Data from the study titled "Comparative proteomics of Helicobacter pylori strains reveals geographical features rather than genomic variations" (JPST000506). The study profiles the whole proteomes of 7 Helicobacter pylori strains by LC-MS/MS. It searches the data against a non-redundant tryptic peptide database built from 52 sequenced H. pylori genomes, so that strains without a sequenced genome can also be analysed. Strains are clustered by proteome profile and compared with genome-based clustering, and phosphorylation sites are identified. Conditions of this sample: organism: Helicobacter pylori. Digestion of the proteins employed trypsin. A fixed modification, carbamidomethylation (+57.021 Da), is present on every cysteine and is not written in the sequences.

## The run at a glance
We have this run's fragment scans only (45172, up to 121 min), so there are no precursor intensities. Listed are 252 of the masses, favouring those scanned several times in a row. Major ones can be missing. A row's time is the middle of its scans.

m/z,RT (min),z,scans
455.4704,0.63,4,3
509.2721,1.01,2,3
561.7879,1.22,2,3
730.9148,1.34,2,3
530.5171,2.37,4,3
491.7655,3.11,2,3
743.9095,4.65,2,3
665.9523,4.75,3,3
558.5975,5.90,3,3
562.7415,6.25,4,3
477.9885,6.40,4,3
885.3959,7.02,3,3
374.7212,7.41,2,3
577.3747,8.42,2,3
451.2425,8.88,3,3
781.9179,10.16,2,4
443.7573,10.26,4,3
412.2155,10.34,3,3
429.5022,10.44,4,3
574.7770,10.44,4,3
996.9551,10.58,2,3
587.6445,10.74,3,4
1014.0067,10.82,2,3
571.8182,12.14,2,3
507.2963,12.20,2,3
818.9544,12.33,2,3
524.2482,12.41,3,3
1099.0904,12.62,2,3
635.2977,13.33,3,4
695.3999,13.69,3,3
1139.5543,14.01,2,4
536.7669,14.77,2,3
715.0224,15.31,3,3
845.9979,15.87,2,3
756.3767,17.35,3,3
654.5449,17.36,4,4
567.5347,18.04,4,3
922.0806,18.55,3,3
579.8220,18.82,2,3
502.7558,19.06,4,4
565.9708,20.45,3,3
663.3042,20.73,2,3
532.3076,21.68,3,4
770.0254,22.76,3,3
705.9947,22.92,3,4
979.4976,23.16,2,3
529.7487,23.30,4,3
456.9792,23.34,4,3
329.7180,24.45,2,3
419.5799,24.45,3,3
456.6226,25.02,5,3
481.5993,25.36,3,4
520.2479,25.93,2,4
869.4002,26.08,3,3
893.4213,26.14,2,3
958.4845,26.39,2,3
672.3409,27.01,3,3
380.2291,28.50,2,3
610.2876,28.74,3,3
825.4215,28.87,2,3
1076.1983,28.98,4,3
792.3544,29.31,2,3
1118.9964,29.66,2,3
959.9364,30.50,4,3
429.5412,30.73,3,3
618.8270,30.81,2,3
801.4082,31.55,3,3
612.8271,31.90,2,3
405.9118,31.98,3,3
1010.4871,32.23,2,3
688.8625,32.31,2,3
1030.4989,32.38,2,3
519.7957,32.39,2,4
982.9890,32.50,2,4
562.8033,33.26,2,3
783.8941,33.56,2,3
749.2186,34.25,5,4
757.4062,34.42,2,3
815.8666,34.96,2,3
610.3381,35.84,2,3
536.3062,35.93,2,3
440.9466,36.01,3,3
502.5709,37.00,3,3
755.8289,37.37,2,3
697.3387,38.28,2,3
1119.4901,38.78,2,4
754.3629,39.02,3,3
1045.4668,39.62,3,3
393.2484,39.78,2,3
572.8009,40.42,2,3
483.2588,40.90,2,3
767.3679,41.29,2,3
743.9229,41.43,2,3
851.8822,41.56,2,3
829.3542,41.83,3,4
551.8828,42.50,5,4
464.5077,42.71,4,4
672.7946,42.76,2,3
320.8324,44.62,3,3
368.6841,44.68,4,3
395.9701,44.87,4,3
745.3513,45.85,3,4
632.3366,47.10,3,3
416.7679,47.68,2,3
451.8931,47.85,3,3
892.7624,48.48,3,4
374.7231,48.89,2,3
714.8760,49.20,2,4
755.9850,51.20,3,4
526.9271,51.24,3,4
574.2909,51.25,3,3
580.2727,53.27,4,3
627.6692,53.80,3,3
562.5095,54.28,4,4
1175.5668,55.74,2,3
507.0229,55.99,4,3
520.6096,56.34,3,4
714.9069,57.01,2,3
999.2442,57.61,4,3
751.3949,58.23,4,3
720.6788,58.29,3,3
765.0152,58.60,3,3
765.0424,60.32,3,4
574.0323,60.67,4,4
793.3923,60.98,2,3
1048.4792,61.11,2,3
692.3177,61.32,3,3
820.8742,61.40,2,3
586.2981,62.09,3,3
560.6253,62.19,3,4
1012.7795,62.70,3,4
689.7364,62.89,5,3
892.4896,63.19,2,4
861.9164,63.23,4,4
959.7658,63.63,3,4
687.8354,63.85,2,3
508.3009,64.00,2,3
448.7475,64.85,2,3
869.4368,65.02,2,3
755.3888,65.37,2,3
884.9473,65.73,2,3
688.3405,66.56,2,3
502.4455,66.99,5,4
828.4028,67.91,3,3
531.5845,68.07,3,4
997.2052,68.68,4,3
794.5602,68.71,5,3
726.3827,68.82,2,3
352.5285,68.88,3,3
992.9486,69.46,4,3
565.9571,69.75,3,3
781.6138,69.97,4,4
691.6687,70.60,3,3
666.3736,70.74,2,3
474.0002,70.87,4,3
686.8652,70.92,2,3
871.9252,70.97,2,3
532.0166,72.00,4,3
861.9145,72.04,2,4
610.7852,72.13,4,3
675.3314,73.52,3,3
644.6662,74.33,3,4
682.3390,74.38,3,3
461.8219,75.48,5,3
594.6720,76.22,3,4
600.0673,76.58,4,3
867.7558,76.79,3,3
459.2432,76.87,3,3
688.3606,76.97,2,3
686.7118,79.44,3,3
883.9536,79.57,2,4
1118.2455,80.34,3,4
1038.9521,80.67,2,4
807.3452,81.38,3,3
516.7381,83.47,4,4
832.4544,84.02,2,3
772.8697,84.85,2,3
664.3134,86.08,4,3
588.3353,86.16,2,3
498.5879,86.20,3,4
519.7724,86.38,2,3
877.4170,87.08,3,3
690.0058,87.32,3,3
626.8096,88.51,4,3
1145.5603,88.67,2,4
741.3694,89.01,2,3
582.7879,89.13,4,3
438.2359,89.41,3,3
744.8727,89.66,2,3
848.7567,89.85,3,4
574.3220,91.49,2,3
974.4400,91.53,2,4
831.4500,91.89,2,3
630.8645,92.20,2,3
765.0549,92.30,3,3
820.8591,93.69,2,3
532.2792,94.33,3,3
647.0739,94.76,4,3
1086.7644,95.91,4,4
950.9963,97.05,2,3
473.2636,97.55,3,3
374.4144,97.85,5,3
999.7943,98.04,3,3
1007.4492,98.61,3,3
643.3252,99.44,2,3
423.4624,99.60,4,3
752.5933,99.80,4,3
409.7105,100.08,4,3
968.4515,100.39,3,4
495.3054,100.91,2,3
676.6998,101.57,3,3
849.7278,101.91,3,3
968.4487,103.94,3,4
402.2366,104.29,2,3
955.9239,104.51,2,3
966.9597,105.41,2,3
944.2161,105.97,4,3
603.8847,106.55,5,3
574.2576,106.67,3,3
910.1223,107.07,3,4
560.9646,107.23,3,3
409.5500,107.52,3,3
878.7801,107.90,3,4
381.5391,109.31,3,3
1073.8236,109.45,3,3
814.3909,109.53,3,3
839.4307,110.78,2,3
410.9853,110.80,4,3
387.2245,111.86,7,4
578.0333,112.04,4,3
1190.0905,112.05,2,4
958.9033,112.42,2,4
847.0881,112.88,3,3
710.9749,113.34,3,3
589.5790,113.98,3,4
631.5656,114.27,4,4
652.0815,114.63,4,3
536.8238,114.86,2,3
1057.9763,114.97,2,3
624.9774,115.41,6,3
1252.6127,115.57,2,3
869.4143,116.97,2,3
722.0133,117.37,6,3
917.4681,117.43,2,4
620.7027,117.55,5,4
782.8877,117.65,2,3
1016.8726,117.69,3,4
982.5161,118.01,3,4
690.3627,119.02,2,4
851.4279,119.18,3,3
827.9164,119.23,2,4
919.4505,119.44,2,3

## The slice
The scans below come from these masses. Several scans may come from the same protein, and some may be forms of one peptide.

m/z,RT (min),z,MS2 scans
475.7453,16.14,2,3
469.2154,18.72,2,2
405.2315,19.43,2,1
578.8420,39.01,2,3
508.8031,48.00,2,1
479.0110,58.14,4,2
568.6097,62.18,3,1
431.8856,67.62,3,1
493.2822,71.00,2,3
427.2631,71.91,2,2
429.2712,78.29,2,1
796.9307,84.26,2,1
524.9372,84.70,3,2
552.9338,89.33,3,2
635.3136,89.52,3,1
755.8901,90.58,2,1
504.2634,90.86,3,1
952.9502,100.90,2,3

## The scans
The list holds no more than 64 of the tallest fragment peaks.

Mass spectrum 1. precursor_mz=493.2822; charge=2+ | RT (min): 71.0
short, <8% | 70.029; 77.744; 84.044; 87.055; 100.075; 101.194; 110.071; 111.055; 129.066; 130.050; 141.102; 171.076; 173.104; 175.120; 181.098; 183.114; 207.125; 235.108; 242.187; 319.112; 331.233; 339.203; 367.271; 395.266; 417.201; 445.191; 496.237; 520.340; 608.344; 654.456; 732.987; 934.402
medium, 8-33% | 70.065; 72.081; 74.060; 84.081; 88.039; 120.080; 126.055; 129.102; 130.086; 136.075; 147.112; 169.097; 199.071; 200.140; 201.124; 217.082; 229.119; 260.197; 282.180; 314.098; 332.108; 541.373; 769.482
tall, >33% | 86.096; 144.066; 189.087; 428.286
Peak assignments: immonium P 70.065; immonium T 74.060; immonium K-NH3 84.081; immonium L/I 86.096; a1 88.039; y1-H2O 129.102; y1-NH3 130.086; internal PA-CO 141.102; y1 147.112; internal PA 169.097; a2 189.087; b2-H2O 199.071; internal DL-CO 201.124; b2 217.082; internal DL 229.119; y2-H2O 242.187; y2 260.197; internal IPA 282.180; b3-H2O 314.098; y3 331.233; b3 332.108; internal LIPA 395.266; a4 417.201; y4 428.286; b4 445.191; y5 541.373; y6 654.456; y7 769.482
Peptide call: DTDLIPALK (very high)
Protein: Nuclease (AA973_02285, A0A1A9HAB1)

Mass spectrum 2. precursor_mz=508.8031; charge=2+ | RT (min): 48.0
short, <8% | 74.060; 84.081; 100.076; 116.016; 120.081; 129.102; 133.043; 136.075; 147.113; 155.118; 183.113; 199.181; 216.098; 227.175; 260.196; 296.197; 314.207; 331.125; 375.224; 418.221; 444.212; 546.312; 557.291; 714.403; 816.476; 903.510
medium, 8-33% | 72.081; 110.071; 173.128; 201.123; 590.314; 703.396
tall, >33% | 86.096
Peak assignments: immonium K-NH3 84.081; immonium L/I 86.096; y1-H2O 129.102; y1 147.113; a2 173.128; b2-H2O 183.113; internal LL-CO 199.181; b2 201.123; internal SQ 216.098; internal LL 227.175; y2 260.196; b3-H2O 296.197; b3 314.207; internal SQD 331.125; y3 375.224; y5 590.314; y6 703.396; y7 816.476; y8 903.510
Peptide call: LSLLSQDLK (very high)
Protein: Nuclease (AA973_02285, A0A1A9HAB1)

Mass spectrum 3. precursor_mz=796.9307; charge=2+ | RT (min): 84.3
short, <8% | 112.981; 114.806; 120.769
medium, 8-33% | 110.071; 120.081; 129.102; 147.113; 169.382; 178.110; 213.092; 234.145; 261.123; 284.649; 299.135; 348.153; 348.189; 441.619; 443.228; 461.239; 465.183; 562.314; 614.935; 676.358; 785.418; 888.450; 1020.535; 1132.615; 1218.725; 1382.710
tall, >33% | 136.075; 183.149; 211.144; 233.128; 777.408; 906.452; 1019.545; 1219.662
Peak assignments: y1-H2O 129.102; immonium Y 136.075; y1 147.113; a2 183.149; b2 211.144; internal PY-CO 233.128; y2 234.145; internal PY 261.123; internal PYS 348.153; y3 348.189; b4-H2O 443.228; b4 461.239; y5 562.314; y6 676.358; y7 777.408; y8-H2O 888.450; y8 906.452; y9 1019.545; y10 1132.615; y11 1219.662; y12 1382.710
Peptide call: IPYSILETNTLNSK (low) or IPYSLLETNTLNSK (low)
Mass alone cannot separate the I and L versions.
Protein: tRNA modification GTPase MnmE (mnmE, A0A7K1NZN0)

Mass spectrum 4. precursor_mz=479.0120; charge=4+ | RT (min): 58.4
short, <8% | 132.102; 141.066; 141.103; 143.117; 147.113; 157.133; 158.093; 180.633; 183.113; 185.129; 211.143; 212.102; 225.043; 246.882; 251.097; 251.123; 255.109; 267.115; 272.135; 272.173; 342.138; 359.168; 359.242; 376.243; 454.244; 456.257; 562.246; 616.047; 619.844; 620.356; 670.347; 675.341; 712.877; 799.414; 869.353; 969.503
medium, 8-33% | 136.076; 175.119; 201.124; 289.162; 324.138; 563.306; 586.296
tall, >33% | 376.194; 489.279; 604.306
Peak assignments: a2 157.133; y1-NH3 158.093; y1 175.119; internal LS-H2O 183.113; b2 185.129; internal LS 201.124; y2-NH3 272.135; y2 289.162; y3-NH3 359.168; y3 376.194; b4 456.257; y4 489.279; b10++ 563.306; y5-H2O 586.296; y5 604.306; b11++ 619.844; y6 675.341; b13++ 712.877
Peptide call: LARDEGLRVDIADLSNR (very high)
Protein: Nuclease (AA973_02285, A0A1A9HAB1)

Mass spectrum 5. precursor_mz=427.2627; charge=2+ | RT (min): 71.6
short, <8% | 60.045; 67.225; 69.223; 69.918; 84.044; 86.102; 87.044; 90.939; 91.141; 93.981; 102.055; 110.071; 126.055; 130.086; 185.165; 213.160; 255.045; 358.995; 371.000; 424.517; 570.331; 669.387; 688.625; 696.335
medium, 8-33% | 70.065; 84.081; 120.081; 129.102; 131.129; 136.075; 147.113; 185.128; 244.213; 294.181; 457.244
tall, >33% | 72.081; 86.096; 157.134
Peak assignments: immonium V 72.081; immonium K-NH3 84.081; immonium L/I 86.096; immonium F 120.081; y1-H2O 129.102; y1-NH3 130.086; immonium Y 136.075; y1 147.113; a2 157.134; b2 185.128; internal LV-CO 185.165; internal LV 213.160; y2 294.181; y3 457.244; y4 570.331
Peptide call: ALVIYFK (high) or AIVLYFK (very low)
Mass alone cannot separate the I and L versions.
Protein: tRNA modification GTPase MnmE (mnmE, A0A7K1NZN0)

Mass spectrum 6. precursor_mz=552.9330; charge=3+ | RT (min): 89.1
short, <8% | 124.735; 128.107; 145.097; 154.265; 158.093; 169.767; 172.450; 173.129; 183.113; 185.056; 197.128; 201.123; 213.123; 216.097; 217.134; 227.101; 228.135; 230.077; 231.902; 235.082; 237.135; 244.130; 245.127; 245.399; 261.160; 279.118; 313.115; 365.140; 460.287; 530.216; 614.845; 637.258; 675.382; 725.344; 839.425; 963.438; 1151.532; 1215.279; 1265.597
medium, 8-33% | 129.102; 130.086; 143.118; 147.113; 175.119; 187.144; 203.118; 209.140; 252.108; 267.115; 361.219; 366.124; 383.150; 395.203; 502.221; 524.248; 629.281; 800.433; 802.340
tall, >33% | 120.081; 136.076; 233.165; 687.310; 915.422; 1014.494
Peak assignments: immonium F 120.081; immonium Y 136.076; y1-NH3 158.093; y1 175.119; internal HV-CO 209.140; a2 233.165; internal HV 237.135; internal NH 252.108; b2 261.160; internal FM 279.118; internal MNH 383.150; y3 395.203; y4 524.248; internal FMNH 530.216; y5 687.310; b6-NH3 725.344; y6 802.340; y7 915.422; y8 1014.494; y9 1151.532; y10 1265.597
Peptide call: IFMNHVLDYEGYR (very high)
Protein: Cytochrome C biogenesis protein (F7218_06870, A0A7K1P1I0)

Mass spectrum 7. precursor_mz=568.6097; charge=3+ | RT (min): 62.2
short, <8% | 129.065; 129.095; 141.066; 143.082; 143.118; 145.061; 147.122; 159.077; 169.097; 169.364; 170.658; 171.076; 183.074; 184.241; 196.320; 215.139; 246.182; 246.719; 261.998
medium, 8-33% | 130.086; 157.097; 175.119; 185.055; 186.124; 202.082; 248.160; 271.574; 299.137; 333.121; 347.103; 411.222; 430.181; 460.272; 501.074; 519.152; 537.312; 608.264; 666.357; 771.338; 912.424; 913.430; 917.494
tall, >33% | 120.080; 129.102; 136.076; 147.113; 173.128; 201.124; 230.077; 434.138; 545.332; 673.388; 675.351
Peak assignments: -
Peptide call: unidentified

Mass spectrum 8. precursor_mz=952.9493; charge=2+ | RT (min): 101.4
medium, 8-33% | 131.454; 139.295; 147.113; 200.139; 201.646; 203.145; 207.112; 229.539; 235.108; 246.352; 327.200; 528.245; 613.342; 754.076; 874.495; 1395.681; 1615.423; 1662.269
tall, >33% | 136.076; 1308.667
Peak assignments: immonium Y 136.076; y1 147.113; a2 207.112; b2 235.108; y8 874.495; y12 1308.667
Peptide call: YAGSMSPSSYASEVEVLK (high)
Protein: Cytochrome C biogenesis protein (F7218_06870, A0A7K1P1I0)

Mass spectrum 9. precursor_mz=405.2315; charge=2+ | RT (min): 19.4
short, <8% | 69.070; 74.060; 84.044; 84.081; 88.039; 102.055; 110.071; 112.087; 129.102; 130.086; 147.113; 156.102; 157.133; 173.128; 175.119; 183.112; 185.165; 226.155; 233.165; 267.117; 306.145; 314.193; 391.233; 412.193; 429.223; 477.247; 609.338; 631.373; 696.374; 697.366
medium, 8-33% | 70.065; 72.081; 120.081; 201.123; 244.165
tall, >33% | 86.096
Peak assignments: immonium P 70.065; immonium K-NH3 84.081; immonium L/I 86.096; immonium F 120.081; y1-H2O 129.102; y1-NH3 130.086; y1 147.113; a2 173.128; b2-H2O 183.112; b2 201.123; y2-H2O 226.155; y2 244.165; internal SAF 306.145; y3 391.233; y5 609.338; y6 696.374
Peptide call: ISAFFPK (very high)
Protein: tRNA modification GTPase MnmE (mnmE, A0A7K1NZN0)

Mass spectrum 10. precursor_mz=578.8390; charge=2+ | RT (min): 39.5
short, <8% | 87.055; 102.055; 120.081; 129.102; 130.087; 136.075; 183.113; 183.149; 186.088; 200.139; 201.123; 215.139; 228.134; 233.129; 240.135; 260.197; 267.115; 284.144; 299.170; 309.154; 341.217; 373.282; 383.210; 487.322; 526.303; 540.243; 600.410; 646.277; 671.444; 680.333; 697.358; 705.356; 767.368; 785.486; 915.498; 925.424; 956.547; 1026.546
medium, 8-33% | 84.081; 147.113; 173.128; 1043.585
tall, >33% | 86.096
Peak assignments: immonium K-NH3 84.081; immonium L/I 86.096; immonium N 87.055; y1-H2O 129.102; y1-NH3 130.087; y1 147.113; a2 173.128; b2-H2O 183.113; internal NA 186.088; internal LN-CO 200.139; b2 201.123; internal LN 228.134; b3-H2O 240.135; y2 260.197; internal NAL 299.170; internal LNI 341.217; y3 373.282; y4 487.322; b6-NH3 540.243; y5 600.410; y6 671.444; b8-NH3 767.368; y7 785.486; y9 956.547; y10 1043.585
Peptide call: ISGNNALNILK (very high)
Protein: tRNA modification GTPase MnmE (mnmE, A0A7K1NZN0)

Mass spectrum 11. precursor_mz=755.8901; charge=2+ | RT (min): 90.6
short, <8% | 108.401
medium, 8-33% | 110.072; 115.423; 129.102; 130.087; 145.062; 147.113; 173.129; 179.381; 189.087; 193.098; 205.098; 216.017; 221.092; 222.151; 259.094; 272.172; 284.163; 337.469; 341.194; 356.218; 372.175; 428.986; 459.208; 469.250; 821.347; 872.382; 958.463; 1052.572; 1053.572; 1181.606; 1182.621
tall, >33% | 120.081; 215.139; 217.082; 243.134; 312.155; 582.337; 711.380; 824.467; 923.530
Peak assignments: immonium H 110.072; y1-H2O 129.102; y1-NH3 130.087; y1 147.113; a2 189.087; internal TI 215.139; b2 217.082; internal IE 243.134; internal EE 259.094; b3-H2O 312.155; y3 341.194; internal IEL 356.218; internal IEE 372.175; b4 459.208; y4 469.250; y5 582.337; y6 711.380; y7 824.467; y8 923.530; y9 1052.572; y10 1181.606
Peptide call: DTIEEVIELQGHK (very high)
Protein: tRNA modification GTPase MnmE (mnmE, A0A7K1NZN0)

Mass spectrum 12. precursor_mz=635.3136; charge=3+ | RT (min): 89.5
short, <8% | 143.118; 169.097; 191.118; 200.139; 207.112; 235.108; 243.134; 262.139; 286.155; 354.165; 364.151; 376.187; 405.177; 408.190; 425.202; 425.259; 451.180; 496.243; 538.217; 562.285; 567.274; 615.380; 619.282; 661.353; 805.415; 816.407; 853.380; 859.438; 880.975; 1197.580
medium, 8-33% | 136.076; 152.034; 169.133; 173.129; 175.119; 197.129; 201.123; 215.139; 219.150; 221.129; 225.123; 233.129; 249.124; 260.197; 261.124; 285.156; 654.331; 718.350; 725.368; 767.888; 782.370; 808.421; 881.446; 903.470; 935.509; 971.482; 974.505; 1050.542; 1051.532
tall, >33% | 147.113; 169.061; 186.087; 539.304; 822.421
Peak assignments: -
Peptide call: no reliable match

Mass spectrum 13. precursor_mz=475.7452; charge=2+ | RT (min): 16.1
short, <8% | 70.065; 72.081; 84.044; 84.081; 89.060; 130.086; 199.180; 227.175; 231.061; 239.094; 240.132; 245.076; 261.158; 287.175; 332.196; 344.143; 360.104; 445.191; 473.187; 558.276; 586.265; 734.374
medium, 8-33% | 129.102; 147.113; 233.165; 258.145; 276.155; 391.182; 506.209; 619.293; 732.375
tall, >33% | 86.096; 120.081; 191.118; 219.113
Peak assignments: immonium E-H2O 84.044; immonium K-NH3 84.081; immonium L/I 86.096; immonium F 120.081; y1-H2O 129.102; y1-NH3 130.086; y1 147.113; a2 191.118; internal LL-CO 199.180; b2 219.113; internal LL 227.175; internal DD 231.061; internal FL-CO 233.165; internal DE 245.076; y2-H2O 258.145; internal FL 261.158; y2 276.155; b3 332.196; internal LDD 344.143; internal DDE 360.104; y3 391.182; internal LDDE 473.187; y4 506.209; y5 619.293; y6 732.375
Peptide call: AFLLDDEK (very high)
Protein: Nuclease (AA973_02285, A0A1A9HAB1)

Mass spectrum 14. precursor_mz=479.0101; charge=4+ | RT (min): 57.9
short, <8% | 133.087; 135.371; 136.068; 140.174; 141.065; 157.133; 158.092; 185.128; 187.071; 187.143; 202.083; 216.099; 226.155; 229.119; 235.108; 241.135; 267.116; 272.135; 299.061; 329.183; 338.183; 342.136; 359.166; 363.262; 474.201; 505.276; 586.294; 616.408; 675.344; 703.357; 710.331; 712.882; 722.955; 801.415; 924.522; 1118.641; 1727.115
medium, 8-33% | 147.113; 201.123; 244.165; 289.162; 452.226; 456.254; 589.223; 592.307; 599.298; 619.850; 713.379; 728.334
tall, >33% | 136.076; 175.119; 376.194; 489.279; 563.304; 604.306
Same precursor as scan 4. Recurring here: that scan's b11++, b13++, y1, y2, y3, y4, y5 and y6.
Peak assignments: a2 157.133; y1-NH3 158.092; y1 175.119; b2 185.128; internal EG 187.071; internal LS 201.123; internal SN 202.083; internal DI 229.119; y2-NH3 272.135; y2 289.162; y3-NH3 359.166; y3 376.194; y8++ 452.226; b4 456.254; y4 489.279; b10++ 563.304; y5-H2O 586.294; y5 604.306; b11++ 619.850; y6 675.344; b13++ 712.882
Peptide call: LARDEGLRVDIADLSNR (very high)
Protein: Nuclease (AA973_02285, A0A1A9HAB1)

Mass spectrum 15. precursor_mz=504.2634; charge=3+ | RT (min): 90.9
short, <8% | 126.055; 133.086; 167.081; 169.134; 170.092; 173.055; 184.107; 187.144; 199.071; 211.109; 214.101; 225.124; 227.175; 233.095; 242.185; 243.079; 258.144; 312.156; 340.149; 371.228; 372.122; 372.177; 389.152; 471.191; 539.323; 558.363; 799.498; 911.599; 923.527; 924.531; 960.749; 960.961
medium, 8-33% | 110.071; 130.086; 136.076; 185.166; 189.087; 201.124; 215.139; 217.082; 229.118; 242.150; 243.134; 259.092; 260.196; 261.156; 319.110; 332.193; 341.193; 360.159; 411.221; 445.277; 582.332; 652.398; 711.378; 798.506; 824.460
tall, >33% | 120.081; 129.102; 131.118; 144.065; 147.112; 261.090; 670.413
Same neutral mass as scan 11, in a different charge state and at about the same time. Recurring here: that scan's b2, y1, y3, y5, y6, y7 and y8.
Peak assignments: immonium H 110.071; y1-H2O 129.102; y1-NH3 130.086; y1 147.112; a2 189.087; b2-H2O 199.071; b2 217.082; b3-H2O 312.156; y3 341.193; internal IEE 372.177; y5 582.332; y6 711.378; y7 824.460; y8 923.527; y8 iso1 924.531
Peptide call: DTIEEVIELQGHK (very high)
Protein: tRNA modification GTPase MnmE (mnmE, A0A7K1NZN0)

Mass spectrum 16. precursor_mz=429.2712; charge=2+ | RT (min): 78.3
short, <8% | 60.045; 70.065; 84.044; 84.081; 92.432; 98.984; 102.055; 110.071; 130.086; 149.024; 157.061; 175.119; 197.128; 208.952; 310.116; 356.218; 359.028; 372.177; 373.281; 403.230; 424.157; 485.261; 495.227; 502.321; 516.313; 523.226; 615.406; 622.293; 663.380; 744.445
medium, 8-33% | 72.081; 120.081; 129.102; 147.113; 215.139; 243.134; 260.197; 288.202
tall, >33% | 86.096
Peak assignments: immonium E-H2O 84.044; immonium K-NH3 84.081; immonium L/I 86.096; immonium E 102.055; y1-H2O 129.102; y1-NH3 130.086; y1 147.113; a2 215.139; b2 243.134; y2 260.197; b3 356.218; internal ELE 372.177; y3 373.281; b4 485.261; y4 502.321; y5 615.406; y6 744.445
Peptide call: LELEILK (high)
Protein: tRNA modification GTPase MnmE (mnmE, A0A7K1NZN0)

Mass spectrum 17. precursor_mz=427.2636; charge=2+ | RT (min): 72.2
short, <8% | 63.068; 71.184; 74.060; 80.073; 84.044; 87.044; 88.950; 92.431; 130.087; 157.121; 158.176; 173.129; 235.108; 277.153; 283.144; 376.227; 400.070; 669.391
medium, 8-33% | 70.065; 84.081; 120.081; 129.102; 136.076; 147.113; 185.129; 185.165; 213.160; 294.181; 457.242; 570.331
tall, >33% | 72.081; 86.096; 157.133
Same precursor as scan 5. Shared peaks include that scan's b2, y1, y2, y3 and y4.
Peak assignments: immonium V 72.081; immonium K-NH3 84.081; immonium L/I 86.096; immonium F 120.081; y1-H2O 129.102; y1-NH3 130.087; immonium Y 136.076; y1 147.113; a2 157.133; b2 185.129; internal LV-CO 185.165; internal LV 213.160; y2-NH3 277.153; y2 294.181; y3 457.242; y4 570.331; y5 669.391
Peptide call: ALVIYFK (high) or AIVLYFK (very low)
Mass alone cannot separate the I and L versions.
Protein: tRNA modification GTPase MnmE (mnmE, A0A7K1NZN0)

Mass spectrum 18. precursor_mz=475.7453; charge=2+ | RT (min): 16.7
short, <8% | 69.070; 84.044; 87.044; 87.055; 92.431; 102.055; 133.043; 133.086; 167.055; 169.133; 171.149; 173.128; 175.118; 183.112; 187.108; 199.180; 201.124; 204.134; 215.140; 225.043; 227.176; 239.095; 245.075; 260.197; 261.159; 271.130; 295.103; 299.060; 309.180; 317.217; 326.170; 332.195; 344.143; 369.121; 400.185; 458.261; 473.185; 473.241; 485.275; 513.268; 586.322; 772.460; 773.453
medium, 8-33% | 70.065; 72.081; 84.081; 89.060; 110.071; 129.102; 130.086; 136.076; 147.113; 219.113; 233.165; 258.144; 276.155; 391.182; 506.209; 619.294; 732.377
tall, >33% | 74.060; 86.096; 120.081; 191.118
The same precursor as scan 13. The peaks in common include scan 13's b2, b3, y1, y2, y3, y4, y5 and y6.
Peak assignments: immonium E-H2O 84.044; immonium K-NH3 84.081; immonium L/I 86.096; immonium E 102.055; immonium F 120.081; y1-H2O 129.102; y1-NH3 130.086; y1 147.113; a2 191.118; internal LL-CO 199.180; b2 219.113; internal LL 227.176; internal FL-CO 233.165; internal DE 245.075; y2-H2O 258.144; internal FL 261.159; y2 276.155; b3 332.195; internal LDD 344.143; y3 391.182; internal LDDE 473.185; y4 506.209; y5 619.294; y6 732.377
Peptide call: AFLLDDEK (very high)
Protein: Nuclease (AA973_02285, A0A1A9HAB1)

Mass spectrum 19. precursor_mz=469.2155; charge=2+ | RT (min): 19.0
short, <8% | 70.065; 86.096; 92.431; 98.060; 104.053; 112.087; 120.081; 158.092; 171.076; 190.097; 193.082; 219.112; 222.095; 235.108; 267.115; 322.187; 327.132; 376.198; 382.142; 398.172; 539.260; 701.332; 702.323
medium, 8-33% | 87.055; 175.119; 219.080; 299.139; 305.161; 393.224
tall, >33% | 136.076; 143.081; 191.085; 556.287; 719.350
Peak assignments: immonium M 104.053; immonium R-NH3 112.087; immonium F 120.081; immonium Y 136.076; y1-NH3 158.092; y1 175.119; a2 191.085; b2 219.080; internal AF 219.112; internal YA 235.108; internal YY-CO 299.139; y2-NH3 305.161; y2 322.187; internal YY 327.132; y3-NH3 376.198; b3 382.142; y3 393.224; internal YYA 398.172; y4-NH3 539.260; y4 556.287; y5-NH3 702.323; y5 719.350
Peptide call: SMYYAFR (very high)
Protein: Large ribosomal subunit protein bL20 (rplT, A0A0L0Q7E5)

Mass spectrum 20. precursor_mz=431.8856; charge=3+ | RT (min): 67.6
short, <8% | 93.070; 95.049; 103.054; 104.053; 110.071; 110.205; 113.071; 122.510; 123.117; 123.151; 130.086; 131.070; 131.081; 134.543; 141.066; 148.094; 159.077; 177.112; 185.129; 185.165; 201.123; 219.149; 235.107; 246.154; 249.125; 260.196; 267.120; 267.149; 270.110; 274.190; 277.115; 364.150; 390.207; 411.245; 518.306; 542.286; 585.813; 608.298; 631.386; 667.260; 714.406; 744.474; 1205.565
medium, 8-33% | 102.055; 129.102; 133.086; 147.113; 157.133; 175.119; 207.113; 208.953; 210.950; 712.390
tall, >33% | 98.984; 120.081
Peak assignments: immonium E 102.055; immonium M 104.053; immonium H 110.071; immonium F 120.081; y1 175.119; a2 267.149; y2 274.190; y3 411.245; y4 542.286; y6 712.390
Peptide call: FFGTEGLMHVR (high)
Protein: Cytochrome C biogenesis protein (F7218_06870, A0A7K1P1I0)

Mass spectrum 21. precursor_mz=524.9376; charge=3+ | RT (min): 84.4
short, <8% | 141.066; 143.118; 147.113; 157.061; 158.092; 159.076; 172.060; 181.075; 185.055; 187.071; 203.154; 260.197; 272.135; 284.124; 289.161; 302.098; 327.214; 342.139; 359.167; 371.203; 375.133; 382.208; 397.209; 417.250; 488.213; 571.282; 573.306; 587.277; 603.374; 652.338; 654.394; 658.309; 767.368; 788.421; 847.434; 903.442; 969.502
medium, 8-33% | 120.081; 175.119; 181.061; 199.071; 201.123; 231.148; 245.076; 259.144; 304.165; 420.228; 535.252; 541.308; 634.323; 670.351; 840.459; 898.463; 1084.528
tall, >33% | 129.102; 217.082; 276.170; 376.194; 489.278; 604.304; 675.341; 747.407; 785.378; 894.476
Relative to scan 14, the neutral mass is about 340.22 Da lighter. Shared peaks include that scan's y1, y2, y3, y4, y5 and y6.
Peak assignments: y1-NH3 158.092; internal EG-CO 159.076; y1 175.119; internal EG 187.071; internal LS 201.123; a2 217.082; b2 245.076; y2-NH3 272.135; y2 289.161; b3 302.098; internal GLR 327.214; y3-NH3 359.167; internal RVD 371.203; y3 376.194; y4 489.278; b5 571.282; y5-NH3 587.277; y5 604.304; b6-H2O 652.338; y6-NH3 658.309; b6 670.351; y6 675.341; b7-H2O 767.368; b7 785.378; y7 788.421; b8 898.463; b9 969.502; b10 1084.528
Peptide call: DEGLRVDIADLSNR (very high)
Protein: Nuclease (AA973_02285, A0A1A9HAB1)

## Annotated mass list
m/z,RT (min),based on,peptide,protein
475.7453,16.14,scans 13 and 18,AFLLDDEK,Nuclease (A0A1A9HAB1)
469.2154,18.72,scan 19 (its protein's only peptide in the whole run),SMYYAFR,rplT (rests on one peptide)
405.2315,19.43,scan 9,ISAFFPK,mnmE
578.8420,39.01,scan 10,ISGNNALNILK,mnmE
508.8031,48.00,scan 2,LSLLSQDLK,Nuclease (A0A1A9HAB1)
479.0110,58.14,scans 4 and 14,LARDEGLRVDIADLSNR,Nuclease (A0A1A9HAB1)
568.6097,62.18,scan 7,unknown,-
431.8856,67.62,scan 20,FFGTEGLMHVR,Cytochrome C biogenesis protein (A0A7K1P1I0)
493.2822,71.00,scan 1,DTDLIPALK,Nuclease (A0A1A9HAB1)
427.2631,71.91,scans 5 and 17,ALVIYFK,mnmE
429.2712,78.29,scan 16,LELEILK,mnmE
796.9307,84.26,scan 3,IPYSILETNTLNSK (I or L uncertain),mnmE
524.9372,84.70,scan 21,DEGLRVDIADLSNR,Nuclease (A0A1A9HAB1)
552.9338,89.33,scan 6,IFMNHVLDYEGYR,Cytochrome C biogenesis protein (A0A7K1P1I0)
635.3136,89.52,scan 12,unknown,-
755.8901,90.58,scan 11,DTIEEVIELQGHK,mnmE
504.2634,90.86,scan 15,DTIEEVIELQGHK,mnmE
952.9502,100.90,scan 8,YAGSMSPSSYASEVEVLK,Cytochrome C biogenesis protein (A0A7K1P1I0)

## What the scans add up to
- Scans 1, 2, 4, 13, 14, 18 and 21: 5 peptides of Nuclease (AA973_02285, A0A1A9HAB1). These scans cover residues 38-45 and 176-210 of its 243 residues.
- Scans 3, 5, 9, 10, 11, 15, 16 and 17: 6 peptides of tRNA modification GTPase MnmE (mnmE, A0A7K1NZN0). These scans cover residues 34-44, 72-78, 262-274, 349-355, 360-373 and 383-389 of its 462 residues.
- Scans 6, 8 and 20: 3 peptides of Cytochrome C biogenesis protein (F7218_06870, A0A7K1P1I0). These scans cover residues 101-111, 243-260 and 271-283 of its 936 residues.